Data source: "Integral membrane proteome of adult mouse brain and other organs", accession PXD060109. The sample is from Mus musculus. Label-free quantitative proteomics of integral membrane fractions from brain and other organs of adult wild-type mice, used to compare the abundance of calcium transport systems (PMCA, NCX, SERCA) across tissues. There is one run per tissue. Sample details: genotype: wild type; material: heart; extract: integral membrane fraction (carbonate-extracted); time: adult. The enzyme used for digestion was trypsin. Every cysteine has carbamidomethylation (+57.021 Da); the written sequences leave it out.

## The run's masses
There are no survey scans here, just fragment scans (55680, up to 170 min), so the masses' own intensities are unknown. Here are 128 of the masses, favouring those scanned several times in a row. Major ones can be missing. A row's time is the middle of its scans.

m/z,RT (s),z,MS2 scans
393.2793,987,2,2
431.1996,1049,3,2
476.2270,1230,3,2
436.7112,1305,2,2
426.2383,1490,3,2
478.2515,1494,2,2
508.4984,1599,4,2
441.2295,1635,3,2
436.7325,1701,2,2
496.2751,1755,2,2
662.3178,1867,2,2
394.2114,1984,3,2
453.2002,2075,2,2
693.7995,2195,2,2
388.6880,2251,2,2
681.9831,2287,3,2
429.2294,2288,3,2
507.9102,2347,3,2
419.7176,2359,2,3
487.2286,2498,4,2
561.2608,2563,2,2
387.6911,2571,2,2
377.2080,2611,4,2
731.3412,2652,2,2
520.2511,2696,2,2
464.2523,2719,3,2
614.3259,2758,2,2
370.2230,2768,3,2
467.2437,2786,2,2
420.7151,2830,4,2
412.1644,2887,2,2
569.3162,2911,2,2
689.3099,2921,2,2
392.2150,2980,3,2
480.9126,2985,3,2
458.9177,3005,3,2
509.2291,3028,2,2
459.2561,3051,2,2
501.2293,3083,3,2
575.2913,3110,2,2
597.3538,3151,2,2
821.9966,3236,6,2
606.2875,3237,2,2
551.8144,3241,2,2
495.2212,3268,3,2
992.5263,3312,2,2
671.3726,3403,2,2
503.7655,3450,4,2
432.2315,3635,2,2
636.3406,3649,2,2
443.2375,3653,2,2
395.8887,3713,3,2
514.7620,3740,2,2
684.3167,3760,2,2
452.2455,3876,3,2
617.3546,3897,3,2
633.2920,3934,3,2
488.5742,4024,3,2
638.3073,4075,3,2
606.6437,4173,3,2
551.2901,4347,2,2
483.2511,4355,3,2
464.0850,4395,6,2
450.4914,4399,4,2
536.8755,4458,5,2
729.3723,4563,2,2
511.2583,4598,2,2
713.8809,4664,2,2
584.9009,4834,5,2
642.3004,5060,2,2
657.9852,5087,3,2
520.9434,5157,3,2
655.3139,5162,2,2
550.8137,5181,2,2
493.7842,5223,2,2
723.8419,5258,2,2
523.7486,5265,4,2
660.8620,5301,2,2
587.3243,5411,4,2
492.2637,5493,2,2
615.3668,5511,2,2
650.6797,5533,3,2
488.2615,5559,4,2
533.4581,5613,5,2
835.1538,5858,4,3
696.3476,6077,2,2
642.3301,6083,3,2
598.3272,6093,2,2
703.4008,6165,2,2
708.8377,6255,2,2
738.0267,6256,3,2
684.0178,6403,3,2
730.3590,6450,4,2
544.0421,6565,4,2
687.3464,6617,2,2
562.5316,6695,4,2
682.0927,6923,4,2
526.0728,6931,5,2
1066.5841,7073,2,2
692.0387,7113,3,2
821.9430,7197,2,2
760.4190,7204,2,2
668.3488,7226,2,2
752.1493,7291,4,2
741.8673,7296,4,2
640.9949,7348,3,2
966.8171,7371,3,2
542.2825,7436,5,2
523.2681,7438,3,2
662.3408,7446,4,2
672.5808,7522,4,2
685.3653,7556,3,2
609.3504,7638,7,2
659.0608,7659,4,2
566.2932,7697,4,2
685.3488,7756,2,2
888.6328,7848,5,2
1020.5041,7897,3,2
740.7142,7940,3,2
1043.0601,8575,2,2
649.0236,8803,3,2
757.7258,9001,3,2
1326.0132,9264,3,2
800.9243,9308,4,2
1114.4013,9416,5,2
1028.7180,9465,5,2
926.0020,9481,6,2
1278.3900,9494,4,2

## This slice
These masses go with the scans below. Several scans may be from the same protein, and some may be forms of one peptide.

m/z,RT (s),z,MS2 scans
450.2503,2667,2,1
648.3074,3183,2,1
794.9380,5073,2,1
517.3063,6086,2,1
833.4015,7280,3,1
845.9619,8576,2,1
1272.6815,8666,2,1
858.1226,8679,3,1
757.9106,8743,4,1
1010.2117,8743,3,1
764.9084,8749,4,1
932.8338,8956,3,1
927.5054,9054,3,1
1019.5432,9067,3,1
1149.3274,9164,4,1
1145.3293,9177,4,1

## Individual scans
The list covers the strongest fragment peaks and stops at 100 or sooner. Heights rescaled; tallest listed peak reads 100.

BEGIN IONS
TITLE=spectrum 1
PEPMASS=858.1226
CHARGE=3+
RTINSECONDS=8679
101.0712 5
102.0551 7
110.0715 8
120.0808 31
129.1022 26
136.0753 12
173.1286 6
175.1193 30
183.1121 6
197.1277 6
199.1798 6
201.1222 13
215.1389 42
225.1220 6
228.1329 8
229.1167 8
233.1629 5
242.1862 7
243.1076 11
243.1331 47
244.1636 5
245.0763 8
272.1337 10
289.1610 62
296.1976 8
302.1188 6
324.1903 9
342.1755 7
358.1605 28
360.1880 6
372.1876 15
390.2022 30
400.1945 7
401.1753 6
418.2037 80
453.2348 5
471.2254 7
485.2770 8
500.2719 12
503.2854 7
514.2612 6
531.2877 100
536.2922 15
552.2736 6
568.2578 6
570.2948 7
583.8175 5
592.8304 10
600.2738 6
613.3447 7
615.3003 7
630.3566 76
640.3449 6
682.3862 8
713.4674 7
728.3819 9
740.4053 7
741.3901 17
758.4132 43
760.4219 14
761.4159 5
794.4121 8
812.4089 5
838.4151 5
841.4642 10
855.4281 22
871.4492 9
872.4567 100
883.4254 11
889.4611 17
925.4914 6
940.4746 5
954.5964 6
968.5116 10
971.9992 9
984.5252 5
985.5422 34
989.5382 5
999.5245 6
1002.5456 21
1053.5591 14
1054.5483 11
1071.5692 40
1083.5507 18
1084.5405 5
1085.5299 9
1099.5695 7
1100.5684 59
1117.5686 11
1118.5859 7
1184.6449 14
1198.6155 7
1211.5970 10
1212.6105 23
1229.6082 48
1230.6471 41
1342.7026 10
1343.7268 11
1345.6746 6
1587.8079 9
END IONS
Assignment: ELFLKEEIS[+27.9949]LLEDLNQVIENR 0.90
Source protein: Sarcalumenin (Srl, Q7TQ48)
Assignments:
101.0712 → imm Q
102.0551 → a1
120.0808 → imm F
175.1193 → y1
201.1222 → int. IS[+27.9949]-CO
215.1389 → a2
225.1220 → b2-H2O
228.1329 → int. LN
229.1167 → int. IS[+27.9949]
242.1862 → int. LK
243.1076 → int. NQ
243.1331 → b2
245.0763 → int. ED
272.1337 → y2-NH3
289.1610 → y2
342.1755 → int. NQV
358.1605 → int. EIS[+27.9949]
372.1876 → b3-H2O
390.2022 → b3
400.1945 → y3-H2O
401.1753 → y3-NH3
418.2037 → y3
485.2770 → b4-H2O
500.2719 → int. LKEE
503.2854 → b4
514.2612 → y4-NH3
531.2877 → y4
615.3003 → y10 2+
630.3566 → y5
728.3819 → y12 2+
740.4053 → y6-H2O
741.3901 → y6-NH3
758.4132 → y6
760.4219 → b6
794.4121 → b13 2+
855.4281 → y7-NH3
871.4492 → b7-H2O
872.4567 → y7
889.4611 → b7
968.5116 → y8-NH3
971.9992 → b16 2+
984.5252 → b8-H2O
985.5422 → y8
1002.5456 → b8
1083.5507 → y9-NH3
1099.5695 → b9-H2O
1100.5684 → y9
1117.5686 → b9
1211.5970 → y10-H2O
1229.6082 → y10
1230.6471 → b10
1342.7026 → y11
1343.7268 → b11
1587.8079 → b13

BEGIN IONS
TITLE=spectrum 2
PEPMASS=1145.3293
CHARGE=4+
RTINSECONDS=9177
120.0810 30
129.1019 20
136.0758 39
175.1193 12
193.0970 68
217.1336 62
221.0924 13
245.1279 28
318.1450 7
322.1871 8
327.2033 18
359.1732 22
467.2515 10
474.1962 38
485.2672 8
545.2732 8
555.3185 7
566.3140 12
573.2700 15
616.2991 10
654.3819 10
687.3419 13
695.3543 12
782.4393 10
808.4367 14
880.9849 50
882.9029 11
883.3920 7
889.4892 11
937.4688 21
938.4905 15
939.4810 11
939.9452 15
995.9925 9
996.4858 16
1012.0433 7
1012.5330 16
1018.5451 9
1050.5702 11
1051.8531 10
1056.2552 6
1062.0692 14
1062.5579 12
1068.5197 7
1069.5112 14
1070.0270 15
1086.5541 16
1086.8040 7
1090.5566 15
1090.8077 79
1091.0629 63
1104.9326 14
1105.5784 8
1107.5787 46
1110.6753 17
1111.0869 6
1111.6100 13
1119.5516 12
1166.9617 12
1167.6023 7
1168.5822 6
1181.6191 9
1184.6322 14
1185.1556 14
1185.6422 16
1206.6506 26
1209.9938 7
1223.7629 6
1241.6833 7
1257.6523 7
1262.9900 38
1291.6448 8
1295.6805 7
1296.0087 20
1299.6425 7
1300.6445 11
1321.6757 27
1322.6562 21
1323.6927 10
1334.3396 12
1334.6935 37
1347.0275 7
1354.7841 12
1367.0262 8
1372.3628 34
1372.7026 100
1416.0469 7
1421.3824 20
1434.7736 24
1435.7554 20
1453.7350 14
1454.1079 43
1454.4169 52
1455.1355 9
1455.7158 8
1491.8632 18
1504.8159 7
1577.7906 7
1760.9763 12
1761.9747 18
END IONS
Assignment: GYPFNDVCQWFIDRADLIFVVFDPTKLDVGLELEMLFR 0.99
Source protein: Sarcalumenin (Srl, Q7TQ48)
Assignments:
120.0810 → imm F
136.0758 → imm Y
175.1193 → y1
193.0970 → a2
221.0924 → b2
318.1450 → b3
322.1871 → y2
327.2033 → int. PTK
359.1732 → int. PFN
474.1962 → int. PFND
555.3185 → y14 3+
566.3140 → y4
573.2700 → int. PFNDV
654.3819 → int. PTKLDV
695.3543 → y5
808.4367 → y6
880.9849 → y15 2+
937.4688 → y7
938.4905 → y16 2+
1012.0433 → y17 2+
1050.5702 → y8
1086.5541 → b27 3+
1090.5566 → y9-NH3
1107.5787 → y9
1111.0869 → y19 2+
1184.6322 → y20 2+
1206.6506 → y10
1295.6805 → y32 3+
1296.0087 → y32 3+ M+1
1321.6757 → y11
1434.7736 → y12
1760.9763 → y15
1761.9747 → y15 M+1

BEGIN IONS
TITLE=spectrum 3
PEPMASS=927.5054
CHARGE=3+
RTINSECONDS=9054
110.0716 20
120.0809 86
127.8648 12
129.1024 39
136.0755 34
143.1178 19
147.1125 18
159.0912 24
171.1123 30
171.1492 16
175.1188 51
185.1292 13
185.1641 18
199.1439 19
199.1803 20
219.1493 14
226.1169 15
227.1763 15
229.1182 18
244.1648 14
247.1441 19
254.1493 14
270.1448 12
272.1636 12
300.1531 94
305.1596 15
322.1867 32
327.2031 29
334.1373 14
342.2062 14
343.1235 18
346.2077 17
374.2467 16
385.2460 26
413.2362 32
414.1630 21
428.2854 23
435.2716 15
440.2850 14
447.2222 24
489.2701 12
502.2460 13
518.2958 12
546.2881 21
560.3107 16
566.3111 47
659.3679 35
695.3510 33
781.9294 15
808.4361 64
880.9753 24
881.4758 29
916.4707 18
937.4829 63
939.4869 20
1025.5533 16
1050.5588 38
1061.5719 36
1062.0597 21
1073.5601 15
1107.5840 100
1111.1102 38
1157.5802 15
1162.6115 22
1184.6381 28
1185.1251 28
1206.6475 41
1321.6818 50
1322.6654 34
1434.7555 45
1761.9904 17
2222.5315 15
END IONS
Compared with scan 2, this peptide measures about 1797.79 Da lighter. Recurring here: scan 2's y8, y9, y10, y11, y12, y15 2+, y19 2+ and y20 2+.
Assignment: ADLIFVVFDPTKLDVGLELEMLFR 0.99
Source protein: Sarcalumenin (Srl, Q7TQ48)
Assignments:
120.0809 → imm F
143.1178 → int. GL-CO
171.1123 → int. GL
171.1492 → int. VV-CO
175.1188 → y1
199.1439 → int. VV
199.1803 → int. LI-CO
219.1493 → int. FV-CO
227.1763 → int. LI
229.1182 → int. DL
247.1441 → int. FV
272.1636 → a3
300.1531 → b3
305.1596 → y2-NH3
322.1867 → y2
327.2031 → int. PTK
385.2460 → a4
413.2362 → b4
435.2716 → y3
440.2850 → int. PTKL
489.2701 → int. DLIF
560.3107 → b5
566.3111 → y4
659.3679 → b6
695.3510 → y5
781.9294 → y13 2+
808.4361 → y6
880.9753 → y15 2+
881.4758 → y15 2+ M+1
937.4829 → y7
1050.5588 → y8
1061.5719 → y18 2+
1107.5840 → y9
1111.1102 → y19 2+
1184.6381 → y20 2+
1206.6475 → y10
1321.6818 → y11
1434.7555 → y12

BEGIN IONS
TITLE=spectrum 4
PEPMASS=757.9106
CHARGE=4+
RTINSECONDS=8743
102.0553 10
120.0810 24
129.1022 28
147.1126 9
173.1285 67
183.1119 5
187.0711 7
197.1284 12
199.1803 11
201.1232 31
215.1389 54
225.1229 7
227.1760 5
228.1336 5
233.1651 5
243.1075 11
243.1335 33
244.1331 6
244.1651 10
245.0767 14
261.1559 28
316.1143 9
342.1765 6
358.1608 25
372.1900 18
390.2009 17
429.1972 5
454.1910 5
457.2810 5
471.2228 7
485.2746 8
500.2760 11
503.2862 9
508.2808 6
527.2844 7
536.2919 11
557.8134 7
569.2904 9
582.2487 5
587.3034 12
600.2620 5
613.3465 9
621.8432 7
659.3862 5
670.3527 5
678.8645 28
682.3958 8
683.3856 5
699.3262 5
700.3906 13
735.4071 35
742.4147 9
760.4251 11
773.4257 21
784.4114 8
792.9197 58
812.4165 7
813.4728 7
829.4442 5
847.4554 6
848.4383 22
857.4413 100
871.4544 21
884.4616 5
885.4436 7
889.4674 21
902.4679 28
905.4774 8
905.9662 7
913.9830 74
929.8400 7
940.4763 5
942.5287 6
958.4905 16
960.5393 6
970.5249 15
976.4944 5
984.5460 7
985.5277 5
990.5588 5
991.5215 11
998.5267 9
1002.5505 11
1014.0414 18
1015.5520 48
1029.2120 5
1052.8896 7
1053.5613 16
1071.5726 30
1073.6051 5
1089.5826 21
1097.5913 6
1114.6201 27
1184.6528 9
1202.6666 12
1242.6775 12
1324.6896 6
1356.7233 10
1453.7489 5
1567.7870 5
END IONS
Relative to scan 1, this peptide measures about 456.27 Da heavier. Shared peaks include scan 1's b2, b3, b4, b6, b7 and b8.
Assignment: ELFLKEEISLLEDLNQVIENRLENK 0.98
Source protein: Sarcalumenin (Srl, Q7TQ48)
Assignments:
102.0553 → a1
120.0810 → imm F
129.1022 → y1-H2O
147.1126 → y1
173.1285 → int. IS-CO
183.1119 → int. IS-H2O
199.1803 → int. LL-CO
201.1232 → int. IS
215.1389 → a2
225.1229 → b2-H2O
227.1760 → int. LL
228.1336 → int. LN
243.1075 → int. NQ
243.1335 → b2
245.0767 → int. ED
261.1559 → y2
342.1765 → int. NQV
358.1608 → int. LED
372.1900 → b3-H2O
390.2009 → b3
471.2228 → int. DLNQ
485.2746 → b4-H2O
503.2862 → b4
508.2808 → y8 2+
536.2919 → b9-H2O 2+
557.8134 → y9 2+
621.8432 → y10 2+
659.3862 → y5
670.3527 → y11-NH3 2+
678.8645 → y11 2+
735.4071 → y12 2+
742.4147 → b6-H2O
760.4251 → b6
773.4257 → y6
784.4114 → y13-NH3 2+
792.9197 → y13 2+
848.4383 → y14-H2O 2+
857.4413 → y14 2+
871.4544 → b7-H2O
884.4616 → y7-H2O
885.4436 → y7-NH3
889.4674 → b7
902.4679 → y7
905.4774 → y15-NH3 2+
913.9830 → y15 2+
970.5249 → y16 2+
984.5460 → b8-H2O
985.5277 → b8-NH3
998.5267 → y8-NH3
1002.5505 → b8
1014.0414 → y17 2+
1015.5520 → y8
1071.5726 → b9-H2O
1089.5826 → b9
1097.5913 → y9-NH3
1114.6201 → y9
1184.6528 → b10-H2O
1202.6666 → b10
1242.6775 → y10
1356.7233 → y11

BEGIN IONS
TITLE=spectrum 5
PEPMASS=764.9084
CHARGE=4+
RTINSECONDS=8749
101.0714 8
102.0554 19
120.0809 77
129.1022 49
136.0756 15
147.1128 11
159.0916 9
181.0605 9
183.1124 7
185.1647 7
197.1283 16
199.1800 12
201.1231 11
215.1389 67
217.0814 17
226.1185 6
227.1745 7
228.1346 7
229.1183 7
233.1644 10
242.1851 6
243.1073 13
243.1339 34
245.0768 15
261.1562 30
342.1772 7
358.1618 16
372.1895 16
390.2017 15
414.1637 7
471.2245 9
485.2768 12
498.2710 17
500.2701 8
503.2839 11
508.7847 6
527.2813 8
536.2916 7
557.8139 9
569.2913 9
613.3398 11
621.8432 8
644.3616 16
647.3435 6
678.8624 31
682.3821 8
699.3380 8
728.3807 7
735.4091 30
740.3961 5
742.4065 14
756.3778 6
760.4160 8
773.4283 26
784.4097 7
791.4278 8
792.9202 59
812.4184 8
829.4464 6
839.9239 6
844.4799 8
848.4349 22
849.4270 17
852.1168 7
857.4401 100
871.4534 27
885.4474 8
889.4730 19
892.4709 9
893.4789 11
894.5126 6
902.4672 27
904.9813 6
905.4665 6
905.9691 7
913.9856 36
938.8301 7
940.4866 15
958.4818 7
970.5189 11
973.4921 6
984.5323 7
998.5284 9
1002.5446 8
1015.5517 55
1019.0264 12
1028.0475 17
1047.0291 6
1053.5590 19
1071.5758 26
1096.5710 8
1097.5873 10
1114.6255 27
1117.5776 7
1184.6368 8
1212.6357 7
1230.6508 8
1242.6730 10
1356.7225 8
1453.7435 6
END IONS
Against scan 4, the neutral mass is about 27.99 Da heavier. Recurring here: scan 4's y10 2+, y11, y11 2+, y12 2+, y13 2+, y14 2+, y15 2+ and y16 2+. Moved by the same mass, divided by the ion's charge: that scan's b9 to 1117.5776, b10 to 1230.6508, y17 2+ to 1028.0475.
Assignment: ELFLKEEIS[+27.9949]LLEDLNQVIENRLENK 0.90
Source protein: Sarcalumenin (Srl, Q7TQ48)
Assignments:
101.0714 → imm Q
102.0554 → a1
120.0809 → imm F
129.1022 → y1-H2O
147.1128 → y1
199.1800 → int. LL-CO
201.1231 → int. IS[+27.9949]-CO
215.1389 → a2
217.0814 → int. ED-CO
227.1745 → int. LL
228.1346 → int. LN
229.1183 → int. IS[+27.9949]
242.1851 → int. LK
243.1073 → int. NQ
243.1339 → b2
245.0768 → int. ED
261.1562 → y2
342.1772 → int. NQV
358.1618 → int. EIS[+27.9949]
372.1895 → b3-H2O
390.2017 → b3
485.2768 → b4-H2O
500.2701 → int. LKEE
503.2839 → b4
557.8139 → y9 2+
613.3398 → y10-NH3 2+
621.8432 → y10 2+
647.3435 → y16 3+
678.8624 → y11 2+
728.3807 → b12-NH3 2+
735.4091 → y12 2+
742.4065 → b6-H2O
760.4160 → b6
773.4283 → y6
784.4097 → y13-NH3 2+
792.9202 → y13 2+
848.4349 → y14-H2O 2+
852.1168 → b21 3+
857.4401 → y14 2+
871.4534 → b7-H2O
885.4474 → y7-NH3
889.4730 → b7
902.4672 → y7
904.9813 → y15-H2O 2+
905.4665 → y15-NH3 2+
905.9691 → y15-NH3 2+ M+1
913.9856 → y15 2+
938.8301 → y23 3+
970.5189 → y16 2+
984.5323 → b8-H2O
998.5284 → y8-NH3
1002.5446 → b8
1015.5517 → y8
1019.0264 → y17-H2O 2+
1028.0475 → y17 2+
1097.5873 → y9-NH3
1114.6255 → y9
1117.5776 → b9
1212.6357 → b10-H2O
1230.6508 → b10
1242.6730 → y10
1356.7225 → y11

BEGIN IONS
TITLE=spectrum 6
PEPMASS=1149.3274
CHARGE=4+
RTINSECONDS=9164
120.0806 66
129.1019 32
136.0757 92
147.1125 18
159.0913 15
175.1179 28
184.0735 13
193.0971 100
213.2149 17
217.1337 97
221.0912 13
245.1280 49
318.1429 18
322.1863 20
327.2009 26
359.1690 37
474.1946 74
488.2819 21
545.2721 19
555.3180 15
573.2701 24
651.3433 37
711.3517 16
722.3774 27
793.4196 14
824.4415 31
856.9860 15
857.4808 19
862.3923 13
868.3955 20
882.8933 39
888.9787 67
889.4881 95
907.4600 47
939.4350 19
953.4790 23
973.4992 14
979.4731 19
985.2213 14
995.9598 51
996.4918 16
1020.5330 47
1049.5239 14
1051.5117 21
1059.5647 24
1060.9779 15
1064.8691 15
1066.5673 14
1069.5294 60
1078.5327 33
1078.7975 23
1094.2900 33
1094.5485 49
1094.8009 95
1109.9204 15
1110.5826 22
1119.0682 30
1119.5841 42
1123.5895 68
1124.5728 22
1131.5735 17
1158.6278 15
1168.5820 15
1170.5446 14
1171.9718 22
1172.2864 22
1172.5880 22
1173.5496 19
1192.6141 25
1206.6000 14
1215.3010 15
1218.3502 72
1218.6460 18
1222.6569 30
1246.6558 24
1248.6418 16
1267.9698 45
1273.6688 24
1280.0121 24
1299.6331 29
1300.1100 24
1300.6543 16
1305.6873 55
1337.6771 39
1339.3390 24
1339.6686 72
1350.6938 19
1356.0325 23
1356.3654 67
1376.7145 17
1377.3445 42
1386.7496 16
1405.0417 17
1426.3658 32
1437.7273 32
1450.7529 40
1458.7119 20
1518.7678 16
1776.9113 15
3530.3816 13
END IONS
Against scan 2, this peptide measures about 15.99 Da heavier. Shared peaks include that scan's b2, b3, y1 and y2. Moved by the same mass: that scan's y5 to 711.3517, y6 to 824.4415, y7 to 953.4790, y8 to 1066.5673, y9 to 1123.5895.
Assignment: GYPFNDVCQWFIDRADLIFVVFDPTKLDVGLELEM[+15.9949]LFR 0.99
Source protein: Sarcalumenin (Srl, Q7TQ48)
Assignments:
120.0806 → imm F
136.0757 → imm Y
159.0913 → imm W
175.1179 → y1
193.0971 → a2
221.0912 → b2
318.1429 → b3
322.1863 → y2
327.2009 → int. PTK
359.1690 → int. PFN
474.1946 → int. PFND
711.3517 → y5
824.4415 → y6
888.9787 → y15 2+
889.4881 → y15 2+ M+1
953.4790 → y7
1049.5239 → y8-NH3
1066.5673 → y8
1109.9204 → y28 3+
1110.5826 → y19-NH3 2+
1123.5895 → y9
1170.5446 → b19-H2O 2+
1171.9718 → y29 3+
1192.6141 → y20 2+
1222.6569 → y10
1267.9698 → y31 3+
1273.6688 → y11-CH4SO
1337.6771 → y11
1339.3390 → y33 3+
1339.6686 → y33 3+ M+1
1377.3445 → y34 3+
1386.7496 → y12-CH4SO
1426.3658 → y35 3+
1450.7529 → y12
1458.7119 → y36 3+

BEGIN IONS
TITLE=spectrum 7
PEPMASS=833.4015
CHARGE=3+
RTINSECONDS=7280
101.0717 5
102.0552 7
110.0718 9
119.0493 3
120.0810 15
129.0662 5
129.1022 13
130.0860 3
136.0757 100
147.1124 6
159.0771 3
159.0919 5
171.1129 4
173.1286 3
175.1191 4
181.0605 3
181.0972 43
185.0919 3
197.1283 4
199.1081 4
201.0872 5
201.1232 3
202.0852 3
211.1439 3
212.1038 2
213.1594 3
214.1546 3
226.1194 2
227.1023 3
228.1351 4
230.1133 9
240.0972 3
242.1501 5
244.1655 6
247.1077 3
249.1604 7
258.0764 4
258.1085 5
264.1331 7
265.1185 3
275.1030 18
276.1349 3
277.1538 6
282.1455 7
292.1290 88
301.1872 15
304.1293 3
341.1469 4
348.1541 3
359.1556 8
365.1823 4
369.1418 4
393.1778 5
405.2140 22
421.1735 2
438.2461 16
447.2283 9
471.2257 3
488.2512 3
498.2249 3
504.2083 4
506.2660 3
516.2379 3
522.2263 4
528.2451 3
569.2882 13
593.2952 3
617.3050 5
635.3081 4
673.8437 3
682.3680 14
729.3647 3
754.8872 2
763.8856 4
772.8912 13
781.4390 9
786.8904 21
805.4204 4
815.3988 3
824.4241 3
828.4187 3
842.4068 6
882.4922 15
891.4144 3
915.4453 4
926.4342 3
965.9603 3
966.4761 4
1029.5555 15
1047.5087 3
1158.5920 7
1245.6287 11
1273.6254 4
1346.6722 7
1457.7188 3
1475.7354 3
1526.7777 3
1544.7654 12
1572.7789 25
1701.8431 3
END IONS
Assignment: YQLYTGAEPT[+27.9949]TSEFTVLMHGPK 0.85
Source protein: Sarcalumenin (Srl, Q7TQ48)
Assignments:
101.0717 → imm Q
102.0552 → imm E
110.0718 → imm H
120.0810 → imm F
129.0662 → int. GA
129.1022 → y1-H2O
130.0860 → y1-NH3
136.0757 → imm Y
147.1124 → y1
159.0771 → int. TG
173.1286 → int. TV-CO
199.1081 → int. EP-CO
201.0872 → int. AE
201.1232 → int. TV
212.1038 → int. TGA-H2O
213.1594 → int. VL
214.1546 → int. QL-CO
227.1023 → int. EP
230.1133 → int. TGA
240.0972 → int. GAE-H2O
242.1501 → int. QL
244.1655 → y2
247.1077 → int. YT-H2O
249.1604 → int. LY-CO
258.1085 → int. GAE
264.1331 → a2
265.1185 → int. YT
275.1030 → b2-NH3
277.1538 → int. LY
292.1290 → b2
301.1872 → y3
359.1556 → int. TGAE
393.1778 → int. YTGA
405.2140 → b3
438.2461 → y4
506.2660 → y9-H2O 2+
569.2882 → y5
673.8437 → y12 2+
682.3680 → y6
729.3647 → y13-H2O 2+
781.4390 → y7
786.8904 → y14 2+
842.4068 → y15-H2O 2+
882.4922 → y8
915.4453 → y17 2+
926.4342 → b8
965.9603 → y18 2+
1029.5555 → y9
1047.5087 → y19 2+
1158.5920 → y10
1245.6287 → y11
1346.6722 → y12
1457.7188 → y13-H2O
1475.7354 → y13
1572.7789 → y14
1701.8431 → y15

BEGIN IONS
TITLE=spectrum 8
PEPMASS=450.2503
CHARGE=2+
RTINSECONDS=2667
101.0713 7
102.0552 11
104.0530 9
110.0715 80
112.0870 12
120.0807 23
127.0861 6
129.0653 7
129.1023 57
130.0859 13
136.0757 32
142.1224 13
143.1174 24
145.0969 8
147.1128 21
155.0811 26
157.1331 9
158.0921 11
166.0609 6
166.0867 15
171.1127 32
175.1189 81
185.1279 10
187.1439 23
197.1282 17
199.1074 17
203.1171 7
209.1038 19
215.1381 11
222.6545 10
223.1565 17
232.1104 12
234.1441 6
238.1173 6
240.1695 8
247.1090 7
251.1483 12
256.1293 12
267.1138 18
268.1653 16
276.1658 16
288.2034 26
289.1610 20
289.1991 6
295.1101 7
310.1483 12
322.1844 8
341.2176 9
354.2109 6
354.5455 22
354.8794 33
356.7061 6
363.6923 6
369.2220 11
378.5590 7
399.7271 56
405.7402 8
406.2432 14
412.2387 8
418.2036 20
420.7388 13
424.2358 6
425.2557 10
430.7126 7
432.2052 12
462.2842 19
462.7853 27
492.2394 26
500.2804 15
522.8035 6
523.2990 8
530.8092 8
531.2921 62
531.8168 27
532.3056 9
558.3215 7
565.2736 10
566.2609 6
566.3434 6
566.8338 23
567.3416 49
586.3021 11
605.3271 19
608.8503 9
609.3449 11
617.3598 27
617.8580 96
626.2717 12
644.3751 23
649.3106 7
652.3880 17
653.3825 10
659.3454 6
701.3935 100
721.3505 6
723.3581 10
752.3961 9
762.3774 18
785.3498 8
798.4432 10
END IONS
Assignment: TPGIIENR 0.99
Source protein: Sarcalumenin (Srl, Q7TQ48)
Assignments:
102.0552 → imm E
112.0870 → imm R-NH3
158.0921 → y1-NH3
171.1127 → a2
175.1189 → y1
199.1074 → b2
238.1173 → b3-H2O
256.1293 → b3
268.1653 → int. PGI
289.1610 → y2
399.7271 → y7 2+
418.2036 → y3
531.2921 → y4
644.3751 → y5
701.3935 → y6
798.4432 → y7

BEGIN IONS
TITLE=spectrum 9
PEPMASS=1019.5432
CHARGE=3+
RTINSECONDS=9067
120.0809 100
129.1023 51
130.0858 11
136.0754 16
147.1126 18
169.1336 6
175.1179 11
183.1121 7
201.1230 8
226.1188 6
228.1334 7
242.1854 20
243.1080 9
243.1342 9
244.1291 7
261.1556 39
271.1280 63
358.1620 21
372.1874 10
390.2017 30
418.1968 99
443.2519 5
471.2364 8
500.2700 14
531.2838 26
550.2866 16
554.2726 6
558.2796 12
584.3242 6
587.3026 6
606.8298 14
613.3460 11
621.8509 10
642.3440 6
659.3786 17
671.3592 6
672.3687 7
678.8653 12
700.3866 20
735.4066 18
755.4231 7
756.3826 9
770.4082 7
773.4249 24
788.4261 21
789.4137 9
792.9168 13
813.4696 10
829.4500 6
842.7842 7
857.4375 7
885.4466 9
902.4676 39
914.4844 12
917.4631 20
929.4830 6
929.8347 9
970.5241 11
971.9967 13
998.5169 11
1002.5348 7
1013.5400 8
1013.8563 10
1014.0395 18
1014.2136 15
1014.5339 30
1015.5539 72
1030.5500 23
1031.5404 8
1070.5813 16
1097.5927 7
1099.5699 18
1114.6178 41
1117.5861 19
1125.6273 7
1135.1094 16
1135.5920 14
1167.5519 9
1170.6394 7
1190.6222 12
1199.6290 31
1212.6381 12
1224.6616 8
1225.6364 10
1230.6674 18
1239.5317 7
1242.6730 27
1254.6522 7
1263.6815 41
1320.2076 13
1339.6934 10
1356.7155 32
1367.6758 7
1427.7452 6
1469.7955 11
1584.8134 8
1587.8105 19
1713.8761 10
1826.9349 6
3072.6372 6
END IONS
The same neutral mass as scan 5, at another charge, but 5 min later. A modification may sit on another residue here, which would move the fragments between the two sites. Shared peaks include scan 5's y10, y10 2+, y11, y11 2+, y12 2+, y13 2+, y14 2+ and y16 2+.
Assignment: [+27.9949]-ELFLKEEISLLEDLNQVIENRLENK 0.90
Source protein: Sarcalumenin (Srl, Q7TQ48)
Assignments:
120.0809 → imm F
129.1023 → y1-H2O
130.0858 → y1-NH3
147.1126 → y1
183.1121 → int. IS-H2O
201.1230 → int. IS
228.1334 → int. LN
242.1854 → int. LK
243.1080 → int. NQ
243.1342 → a2
244.1291 → y2-NH3
261.1556 → y2
271.1280 → b2
358.1620 → int. LED
372.1874 → y3-H2O
390.2017 → y3
418.1968 → b3
443.2519 → int. EISL
500.2700 → int. LKEE
531.2838 → b4
550.2866 → b9-H2O 2+
606.8298 → b10-H2O 2+
621.8509 → y10 2+
642.3440 → b5-NH3
659.3786 → b5
672.3687 → b11 2+
678.8653 → y11 2+
735.4066 → y12 2+
755.4231 → y6-H2O
770.4082 → b6-H2O
773.4249 → y6
788.4261 → b6
792.9168 → y13 2+
857.4375 → y14 2+
885.4466 → y7-NH3
902.4676 → y7
917.4631 → b7
970.5241 → y16 2+
971.9967 → b16 2+
998.5169 → y8-NH3
1013.5400 → prec-H2O 3+
1013.8563 → prec-NH3 3+
1014.0395 → y17 2+
1014.5339 → y17 2+ M+1
1015.5539 → y8
1030.5500 → b8
1070.5813 → y18 2+
1097.5927 → y9-NH3
1099.5699 → b9-H2O
1114.6178 → y9
1117.5861 → b9
1135.1094 → y19 2+
1190.6222 → b20-H2O 2+
1199.6290 → b20 2+
1212.6381 → b10-H2O
1224.6616 → y10-H2O
1225.6364 → y10-NH3
1230.6674 → b10
1242.6730 → y10
1254.6522 → y21-H2O 2+
1263.6815 → y21 2+
1320.2076 → y22 2+
1339.6934 → y11-NH3
1356.7155 → y11
1469.7955 → y12
1584.8134 → y13
1587.8105 → b13
1713.8761 → y14
1826.9349 → y15

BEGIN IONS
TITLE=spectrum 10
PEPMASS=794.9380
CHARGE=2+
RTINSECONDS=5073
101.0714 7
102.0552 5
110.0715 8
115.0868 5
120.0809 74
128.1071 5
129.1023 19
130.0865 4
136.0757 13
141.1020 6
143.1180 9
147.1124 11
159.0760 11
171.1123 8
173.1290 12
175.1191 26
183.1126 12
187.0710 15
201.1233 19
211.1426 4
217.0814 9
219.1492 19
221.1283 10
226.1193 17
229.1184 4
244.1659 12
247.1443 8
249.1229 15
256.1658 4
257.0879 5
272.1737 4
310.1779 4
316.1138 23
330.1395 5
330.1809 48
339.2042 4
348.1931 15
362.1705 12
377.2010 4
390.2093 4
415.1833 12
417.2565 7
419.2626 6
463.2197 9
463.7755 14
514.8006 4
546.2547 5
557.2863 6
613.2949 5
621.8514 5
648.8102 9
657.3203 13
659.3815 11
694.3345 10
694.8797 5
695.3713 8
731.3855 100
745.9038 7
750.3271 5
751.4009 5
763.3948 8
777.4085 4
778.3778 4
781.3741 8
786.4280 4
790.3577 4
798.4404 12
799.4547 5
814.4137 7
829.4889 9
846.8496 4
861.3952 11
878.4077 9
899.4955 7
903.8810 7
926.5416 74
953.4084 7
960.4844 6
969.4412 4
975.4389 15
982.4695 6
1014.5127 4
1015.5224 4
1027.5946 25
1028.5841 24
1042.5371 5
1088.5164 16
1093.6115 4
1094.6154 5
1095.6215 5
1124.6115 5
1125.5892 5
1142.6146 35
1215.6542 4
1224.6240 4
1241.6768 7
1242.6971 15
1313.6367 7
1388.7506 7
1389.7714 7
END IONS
Assignment: VTFVDTPGIIENRK 0.99
Source protein: Sarcalumenin (Srl, Q7TQ48)
Assignments:
102.0552 → imm E
120.0809 → imm F
129.1023 → y1-H2O
130.0865 → y1-NH3
147.1124 → y1
173.1290 → a2
183.1126 → b2-H2O
201.1233 → b2
330.1809 → b3-H2O
348.1931 → b3
362.1705 → int. FVD
417.2565 → y3
463.2197 → int. TFVD
463.7755 → y8 2+
659.3815 → y5
694.8797 → y12 2+
786.4280 → prec-NH3 2+
829.4889 → y7
926.5416 → y8
1027.5946 → y9
1124.6115 → y10-H2O
1125.5892 → y10-NH3
1142.6146 → y10
1241.6768 → y11
1388.7506 → y12

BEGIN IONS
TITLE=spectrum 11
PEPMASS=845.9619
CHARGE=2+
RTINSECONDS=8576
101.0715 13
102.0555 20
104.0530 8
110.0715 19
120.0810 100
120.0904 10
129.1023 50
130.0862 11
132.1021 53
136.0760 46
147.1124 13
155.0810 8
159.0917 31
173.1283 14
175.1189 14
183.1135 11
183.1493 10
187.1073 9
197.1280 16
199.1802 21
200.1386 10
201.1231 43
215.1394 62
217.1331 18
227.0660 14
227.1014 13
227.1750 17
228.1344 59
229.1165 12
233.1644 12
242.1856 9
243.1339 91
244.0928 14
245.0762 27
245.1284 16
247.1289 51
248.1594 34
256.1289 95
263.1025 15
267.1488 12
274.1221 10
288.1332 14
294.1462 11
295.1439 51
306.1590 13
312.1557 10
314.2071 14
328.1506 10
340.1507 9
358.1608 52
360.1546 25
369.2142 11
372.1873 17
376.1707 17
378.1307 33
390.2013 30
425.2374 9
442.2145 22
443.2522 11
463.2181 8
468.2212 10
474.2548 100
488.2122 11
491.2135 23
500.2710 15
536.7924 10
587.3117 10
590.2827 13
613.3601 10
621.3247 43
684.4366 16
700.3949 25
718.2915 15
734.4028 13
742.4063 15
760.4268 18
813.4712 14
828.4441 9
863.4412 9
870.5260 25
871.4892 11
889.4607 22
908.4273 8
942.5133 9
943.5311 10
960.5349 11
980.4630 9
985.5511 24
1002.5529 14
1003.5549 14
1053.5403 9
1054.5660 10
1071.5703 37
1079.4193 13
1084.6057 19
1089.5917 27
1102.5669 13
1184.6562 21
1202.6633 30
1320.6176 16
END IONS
Against scan 4, this peptide measures about 1337.70 Da lighter. The peaks in common include that scan's b2, b3, b6, b7, b8, b9 and b10.
Assignment: ELFLKEEISLLEDL 0.99
Source protein: Sarcalumenin (Srl, Q7TQ48)
Assignments:
102.0555 → a1
120.0810 → imm F
132.1021 → y1
215.1394 → a2
229.1165 → y2-H2O
243.1339 → b2
247.1289 → y2
314.2071 → int. ISL
358.1608 → y3-H2O
372.1873 → b3-H2O
376.1707 → y3
390.2013 → b3
443.2522 → int. EISL
500.2710 → int. LKEE
742.4063 → b6-H2O
760.4268 → b6
889.4607 → b7
1002.5529 → b8
1003.5549 → b8 M+1
1071.5703 → b9-H2O
1089.5917 → b9
1184.6562 → b10-H2O
1202.6633 → b10

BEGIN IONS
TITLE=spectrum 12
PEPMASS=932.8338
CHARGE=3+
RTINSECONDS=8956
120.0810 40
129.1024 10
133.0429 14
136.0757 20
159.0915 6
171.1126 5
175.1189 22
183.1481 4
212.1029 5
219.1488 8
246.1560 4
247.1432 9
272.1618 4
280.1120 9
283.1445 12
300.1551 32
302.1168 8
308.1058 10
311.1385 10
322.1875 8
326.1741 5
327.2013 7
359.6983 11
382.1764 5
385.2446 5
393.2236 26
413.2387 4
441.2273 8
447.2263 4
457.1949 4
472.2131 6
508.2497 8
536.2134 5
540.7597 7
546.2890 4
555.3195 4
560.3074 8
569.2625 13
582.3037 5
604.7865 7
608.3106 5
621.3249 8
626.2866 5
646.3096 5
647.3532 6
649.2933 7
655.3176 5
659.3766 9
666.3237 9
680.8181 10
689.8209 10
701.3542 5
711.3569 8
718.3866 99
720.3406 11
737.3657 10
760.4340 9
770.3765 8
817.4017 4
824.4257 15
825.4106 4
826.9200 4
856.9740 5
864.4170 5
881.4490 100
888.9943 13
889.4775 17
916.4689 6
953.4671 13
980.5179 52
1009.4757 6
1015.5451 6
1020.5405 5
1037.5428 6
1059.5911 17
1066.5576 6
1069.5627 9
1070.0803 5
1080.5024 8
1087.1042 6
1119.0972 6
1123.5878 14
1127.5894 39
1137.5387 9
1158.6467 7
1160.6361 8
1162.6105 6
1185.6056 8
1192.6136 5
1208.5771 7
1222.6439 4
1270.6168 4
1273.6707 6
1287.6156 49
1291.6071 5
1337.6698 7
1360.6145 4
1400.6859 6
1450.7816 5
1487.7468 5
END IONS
Against scan 3, this peptide measures about 15.99 Da heavier. The peaks in common include that scan's b3, b4, b5, b6, y1 and y2. Moved by the same mass: that scan's y4 to 582.3037, y6 to 824.4257, y7 to 953.4671, y8 to 1066.5576, y9 to 1123.5878.
Assignment: ADLIFVVFDPTKLDVGLELEM[+15.9949]LFR 0.99
Source protein: Sarcalumenin (Srl, Q7TQ48)
Assignments:
120.0810 → imm F
175.1189 → y1
272.1618 → a3
283.1445 → y4-NH3 2+
300.1551 → b3
322.1875 → y2
327.2013 → int. PTK
385.2446 → a4
413.2387 → b4
560.3074 → b5
582.3037 → y4
647.3532 → y5-CH4SO
659.3766 → b6
711.3569 → y5
760.4340 → y6-CH4SO
824.4257 → y6
856.9740 → b16-H2O 2+
888.9943 → y15 2+
889.4775 → y7-CH4SO
953.4671 → y7
1020.5405 → b9
1066.5576 → y8
1069.5627 → y18 2+
1087.1042 → y19-CH4SO 2+
1119.0972 → y19 2+
1123.5878 → y9
1158.6467 → y10-CH4SO
1160.6361 → y20-CH4SO 2+
1192.6136 → y20 2+
1222.6439 → y10
1273.6707 → y11-CH4SO
1337.6698 → y11
1450.7816 → y12

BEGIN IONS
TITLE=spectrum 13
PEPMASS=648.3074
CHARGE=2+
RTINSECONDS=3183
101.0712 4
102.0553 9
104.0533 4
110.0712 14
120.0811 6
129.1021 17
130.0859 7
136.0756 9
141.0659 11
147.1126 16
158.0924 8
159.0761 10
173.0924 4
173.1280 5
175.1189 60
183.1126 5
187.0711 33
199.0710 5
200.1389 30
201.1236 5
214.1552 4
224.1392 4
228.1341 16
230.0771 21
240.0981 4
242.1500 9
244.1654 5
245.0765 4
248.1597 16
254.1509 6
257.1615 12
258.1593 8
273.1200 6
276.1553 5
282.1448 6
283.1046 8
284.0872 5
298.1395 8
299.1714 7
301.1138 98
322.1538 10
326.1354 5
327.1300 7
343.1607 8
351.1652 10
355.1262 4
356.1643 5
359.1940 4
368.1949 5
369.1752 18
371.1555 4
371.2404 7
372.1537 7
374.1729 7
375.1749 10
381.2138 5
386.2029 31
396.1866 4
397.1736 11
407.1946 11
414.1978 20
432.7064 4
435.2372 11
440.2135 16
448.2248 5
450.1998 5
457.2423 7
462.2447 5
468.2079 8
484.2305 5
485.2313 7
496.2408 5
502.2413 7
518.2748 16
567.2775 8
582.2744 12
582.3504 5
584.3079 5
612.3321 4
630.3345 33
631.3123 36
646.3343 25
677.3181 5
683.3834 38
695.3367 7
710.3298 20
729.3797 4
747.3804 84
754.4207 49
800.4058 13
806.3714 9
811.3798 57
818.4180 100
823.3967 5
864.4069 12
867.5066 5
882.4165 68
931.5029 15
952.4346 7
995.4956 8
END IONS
Assignment: ADNLATQM[+15.9949]LM[+15.9949]R 0.99
Source protein: Sarcalumenin (Srl, Q7TQ48)
Assignments:
101.0712 → imm Q
104.0533 → imm M
158.0924 → y1-NH3
159.0761 → a2
175.1189 → y1
187.0711 → b2
273.1200 → a3
283.1046 → b3-H2O
284.0872 → b3-NH3
299.1714 → int. NLA
301.1138 → b3
322.1538 → y2
343.1607 → int. DNL
371.2404 → y3-CH4SO
386.2029 → a4
396.1866 → b4-H2O
397.1736 → b4-NH3
414.1978 → b4
432.7064 → y7-H2O 2+
435.2372 → y3
457.2423 → a5
468.2079 → b5-NH3
485.2313 → b5
518.2748 → y4-CH4SO
582.2744 → y4
646.3343 → y5-CH4SO
710.3298 → y5
747.3804 → y6-CH4SO
811.3798 → y6
818.4180 → y7-CH4SO
864.4069 → y7-H2O
882.4165 → y7
931.5029 → y8-CH4SO
995.4956 → y8

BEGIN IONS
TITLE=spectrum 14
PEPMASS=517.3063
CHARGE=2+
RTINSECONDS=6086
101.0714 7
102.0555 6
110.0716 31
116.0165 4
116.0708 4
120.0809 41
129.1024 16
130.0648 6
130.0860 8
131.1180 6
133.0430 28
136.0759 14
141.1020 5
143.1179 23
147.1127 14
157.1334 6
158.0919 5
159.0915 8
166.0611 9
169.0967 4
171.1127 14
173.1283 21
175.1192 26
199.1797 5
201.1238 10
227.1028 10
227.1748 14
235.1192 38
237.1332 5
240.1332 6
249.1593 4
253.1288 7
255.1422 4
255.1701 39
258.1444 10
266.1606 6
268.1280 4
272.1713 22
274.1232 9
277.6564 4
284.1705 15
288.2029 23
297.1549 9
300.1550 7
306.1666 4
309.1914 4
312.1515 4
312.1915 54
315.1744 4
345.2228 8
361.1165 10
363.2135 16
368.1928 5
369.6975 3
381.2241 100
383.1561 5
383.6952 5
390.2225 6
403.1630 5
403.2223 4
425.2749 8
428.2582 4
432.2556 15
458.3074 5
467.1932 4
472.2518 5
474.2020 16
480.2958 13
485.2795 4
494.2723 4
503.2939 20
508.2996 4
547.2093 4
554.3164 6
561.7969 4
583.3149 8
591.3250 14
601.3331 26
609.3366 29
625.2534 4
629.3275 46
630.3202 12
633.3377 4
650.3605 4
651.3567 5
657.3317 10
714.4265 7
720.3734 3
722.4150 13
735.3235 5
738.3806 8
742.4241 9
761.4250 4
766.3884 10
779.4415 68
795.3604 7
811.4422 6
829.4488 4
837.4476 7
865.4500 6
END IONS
Assignment: [+27.9949]-LIGIEVPHK 0.90
Source protein: Sarcalumenin (Srl, Q7TQ48)
Assignments:
102.0555 → imm E
110.0716 → imm H
129.1024 → y1-H2O
130.0860 → y1-NH3
147.1127 → y1
227.1748 → a2
255.1701 → b2
266.1606 → y2-H2O
284.1705 → y2
300.1550 → int. GIE
312.1915 → b3
363.2135 → y3-H2O
381.2241 → y3
390.2225 → y7 2+
425.2749 → b4
480.2958 → y4
508.2996 → prec-H2O 2+
554.3164 → b5
591.3250 → y5-H2O
609.3366 → y5
722.4150 → y6
761.4250 → y7-H2O
779.4415 → y7

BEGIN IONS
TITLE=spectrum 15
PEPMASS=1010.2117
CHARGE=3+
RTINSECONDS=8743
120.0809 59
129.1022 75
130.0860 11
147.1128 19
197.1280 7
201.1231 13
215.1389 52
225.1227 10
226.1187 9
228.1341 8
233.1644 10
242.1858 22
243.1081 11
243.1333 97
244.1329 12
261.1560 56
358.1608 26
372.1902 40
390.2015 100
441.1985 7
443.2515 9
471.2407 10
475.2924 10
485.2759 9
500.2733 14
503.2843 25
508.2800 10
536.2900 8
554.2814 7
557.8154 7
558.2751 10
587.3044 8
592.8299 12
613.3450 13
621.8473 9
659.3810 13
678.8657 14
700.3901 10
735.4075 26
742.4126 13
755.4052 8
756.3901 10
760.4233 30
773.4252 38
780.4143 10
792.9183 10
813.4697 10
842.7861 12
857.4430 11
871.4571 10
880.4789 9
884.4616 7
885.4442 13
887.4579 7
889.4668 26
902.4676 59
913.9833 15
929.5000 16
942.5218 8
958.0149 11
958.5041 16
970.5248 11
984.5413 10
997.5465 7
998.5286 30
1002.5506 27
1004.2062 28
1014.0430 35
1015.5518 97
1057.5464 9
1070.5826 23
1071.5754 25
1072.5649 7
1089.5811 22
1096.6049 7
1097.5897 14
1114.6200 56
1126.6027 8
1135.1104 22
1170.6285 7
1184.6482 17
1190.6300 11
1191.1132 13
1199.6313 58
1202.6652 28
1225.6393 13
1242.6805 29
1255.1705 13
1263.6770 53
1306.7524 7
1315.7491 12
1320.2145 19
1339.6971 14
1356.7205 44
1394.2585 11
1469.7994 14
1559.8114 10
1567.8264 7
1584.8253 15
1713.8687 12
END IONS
The same neutral mass as scan 4, at another charge and at about the same time. Shared peaks include scan 4's y11, y11 2+, y12 2+, y13 2+, y14 2+, y15 2+, y16 2+ and y17 2+.
Assignment: ELFLKEEISLLEDLNQVIENRLENK 0.99
Source protein: Sarcalumenin (Srl, Q7TQ48)
Assignments:
120.0809 → imm F
129.1022 → y1-H2O
130.0860 → y1-NH3
147.1128 → y1
201.1231 → int. IS
215.1389 → a2
225.1227 → b2-H2O
228.1341 → int. LN
242.1858 → int. LK
243.1081 → int. NQ
243.1333 → b2
261.1560 → y2
358.1608 → int. LED
372.1902 → b3-H2O
390.2015 → b3
443.2515 → int. EISL
471.2407 → int. LLED
475.2924 → a4
485.2759 → b4-H2O
500.2733 → int. LKEE
503.2843 → b4
508.2800 → y8 2+
536.2900 → b9-H2O 2+
557.8154 → y9 2+
592.8299 → b10-H2O 2+
621.8473 → y10 2+
659.3810 → y5
678.8657 → y11 2+
735.4075 → y12 2+
742.4126 → b6-H2O
760.4233 → b6
773.4252 → y6
780.4143 → b13 2+
792.9183 → y13 2+
857.4430 → y14 2+
871.4571 → b7-H2O
880.4789 → y22 3+
884.4616 → y7-H2O
885.4442 → y7-NH3
889.4668 → b7
902.4676 → y7
913.9833 → y15 2+
929.5000 → y23 3+
958.0149 → b16 2+
970.5248 → y16 2+
984.5413 → b8-H2O
997.5465 → y8-H2O
998.5286 → y8-NH3
1002.5506 → b8
1004.2062 → prec-H2O 3+
1014.0430 → y17 2+
1015.5518 → y8
1070.5826 → y18 2+
1071.5754 → b9-H2O
1072.5649 → b9-NH3
1089.5811 → b9
1096.6049 → y9-H2O
1097.5897 → y9-NH3
1114.6200 → y9
1126.6027 → y19-NH3 2+
1135.1104 → y19 2+
1184.6482 → b10-H2O
1190.6300 → y20-H2O 2+
1191.1132 → y20-NH3 2+
1199.6313 → y20 2+
1202.6652 → b10
1225.6393 → y10-NH3
1242.6805 → y10
1255.1705 → b21-NH3 2+
1263.6770 → b21 2+
1315.7491 → b11
1320.2145 → b22 2+
1339.6971 → y11-NH3
1356.7205 → y11
1469.7994 → y12
1559.8114 → b13
1584.8253 → y13
1713.8687 → y14

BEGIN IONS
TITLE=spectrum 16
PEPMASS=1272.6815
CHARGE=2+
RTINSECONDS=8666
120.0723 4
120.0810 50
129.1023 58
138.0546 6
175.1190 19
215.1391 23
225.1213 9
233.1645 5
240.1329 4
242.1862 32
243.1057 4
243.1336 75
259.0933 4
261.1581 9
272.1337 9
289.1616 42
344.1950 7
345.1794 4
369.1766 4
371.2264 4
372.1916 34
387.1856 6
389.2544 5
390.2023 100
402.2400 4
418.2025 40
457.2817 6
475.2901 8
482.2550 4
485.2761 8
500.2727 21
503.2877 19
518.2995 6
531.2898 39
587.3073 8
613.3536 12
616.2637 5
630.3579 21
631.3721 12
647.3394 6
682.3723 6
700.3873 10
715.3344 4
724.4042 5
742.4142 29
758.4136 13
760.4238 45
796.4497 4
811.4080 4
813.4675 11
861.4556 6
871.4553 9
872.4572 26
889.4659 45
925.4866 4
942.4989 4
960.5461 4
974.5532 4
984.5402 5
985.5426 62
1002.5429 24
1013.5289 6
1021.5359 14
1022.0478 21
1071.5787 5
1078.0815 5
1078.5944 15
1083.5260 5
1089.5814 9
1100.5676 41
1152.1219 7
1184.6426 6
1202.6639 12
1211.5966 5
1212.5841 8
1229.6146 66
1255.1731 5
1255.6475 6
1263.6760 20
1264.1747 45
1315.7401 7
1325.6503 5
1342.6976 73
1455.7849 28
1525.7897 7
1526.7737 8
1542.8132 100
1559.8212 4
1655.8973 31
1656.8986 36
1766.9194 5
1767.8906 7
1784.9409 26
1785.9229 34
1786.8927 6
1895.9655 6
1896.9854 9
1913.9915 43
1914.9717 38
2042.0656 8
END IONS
Against scan 1, the neutral mass is about 28.00 Da lighter. Shared peaks include that scan's y4, y5, y6, y7, y8, y9, y10 and y11. Moved by the same mass: that scan's b9 to 1089.5814, b10 to 1202.6639, b11 to 1315.7401, b13 to 1559.8212.
Assignment: ELFLKEEISLLEDLNQVIENR 0.99
Source protein: Sarcalumenin (Srl, Q7TQ48)
Assignments:
120.0810 → imm F
175.1190 → y1
215.1391 → a2
225.1213 → b2-H2O
233.1645 → int. LF-CO
242.1862 → int. LK
243.1336 → b2
259.0933 → int. EE
261.1581 → int. LF
272.1337 → y2-NH3
289.1616 → y2
369.1766 → int. KEE-H2O
371.2264 → int. LKE
372.1916 → b3-H2O
387.1856 → int. KEE
389.2544 → int. FLK
390.2023 → b3
418.2025 → y3
475.2901 → a4
485.2761 → b4-H2O
500.2727 → int. LKEE
503.2877 → b4
518.2995 → int. FLKE
531.2898 → y4
630.3579 → y5
742.4142 → b6-H2O
758.4136 → y6
760.4238 → b6
871.4553 → b7-H2O
872.4572 → y7
889.4659 → b7
974.5532 → a8
984.5402 → b8-H2O
985.5426 → y8
1002.5429 → b8
1021.5359 → y17 2+
1071.5787 → b9-H2O
1078.0815 → y18 2+
1089.5814 → b9
1100.5676 → y9
1184.6426 → b10-H2O
1202.6639 → b10
1211.5966 → y10-H2O
1212.5841 → y10-NH3
1229.6146 → y10
1263.6760 → prec-H2O 2+
1264.1747 → prec-NH3 2+
1315.7401 → b11
1342.6976 → y11
1455.7849 → y12
1525.7897 → y13-NH3
1542.8132 → y13
1559.8212 → b13
1655.8973 → y14
1656.8986 → y14 M+1
1766.9194 → y15-H2O
1767.8906 → y15-NH3
1784.9409 → y15
1895.9655 → y16-H2O
1896.9854 → b16-H2O
1913.9915 → y16
2042.0656 → y17

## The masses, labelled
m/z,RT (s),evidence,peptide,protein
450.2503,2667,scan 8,TPGIIENR,Srl
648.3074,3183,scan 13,ADNLATQM[+15.9949]LM[+15.9949]R,Srl
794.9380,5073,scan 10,VTFVDTPGIIENRK,Srl
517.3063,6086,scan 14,[+27.9949]-LIGIEVPHK,Srl
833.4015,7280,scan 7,YQLYTGAEPT[+27.9949]TSEFTVLMHGPK,Srl
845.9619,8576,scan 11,ELFLKEEISLLEDL,Srl
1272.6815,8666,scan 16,ELFLKEEISLLEDLNQVIENR,Srl
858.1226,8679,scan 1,ELFLKEEIS[+27.9949]LLEDLNQVIENR,Srl
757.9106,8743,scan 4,ELFLKEEISLLEDLNQVIENRLENK,Srl
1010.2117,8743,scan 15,ELFLKEEISLLEDLNQVIENRLENK,Srl
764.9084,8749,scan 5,ELFLKEEIS[+27.9949]LLEDLNQVIENRLENK,Srl
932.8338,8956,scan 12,ADLIFVVFDPTKLDVGLELEM[+15.9949]LFR,Srl
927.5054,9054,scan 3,ADLIFVVFDPTKLDVGLELEMLFR,Srl
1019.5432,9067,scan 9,[+27.9949]-ELFLKEEISLLEDLNQVIENRLENK,Srl
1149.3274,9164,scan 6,GYPFNDVCQWFIDRADLIFVVFDPTKLDVGLELEM[+15.9949]LFR,Srl
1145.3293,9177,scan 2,GYPFNDVCQWFIDRADLIFVVFDPTKLDVGLELEMLFR,Srl

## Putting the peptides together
- Scans 1, 2, 3, 4, 5, 6, 7, 8, 9, 10, 11, 12, 13, 14, 15 and 16: 10 peptides of Sarcalumenin (Srl, Q7TQ48). These scans cover residues 120-141, 172-180, 185-198, 203-240, 256-266 and 304-328 of its 472 residues.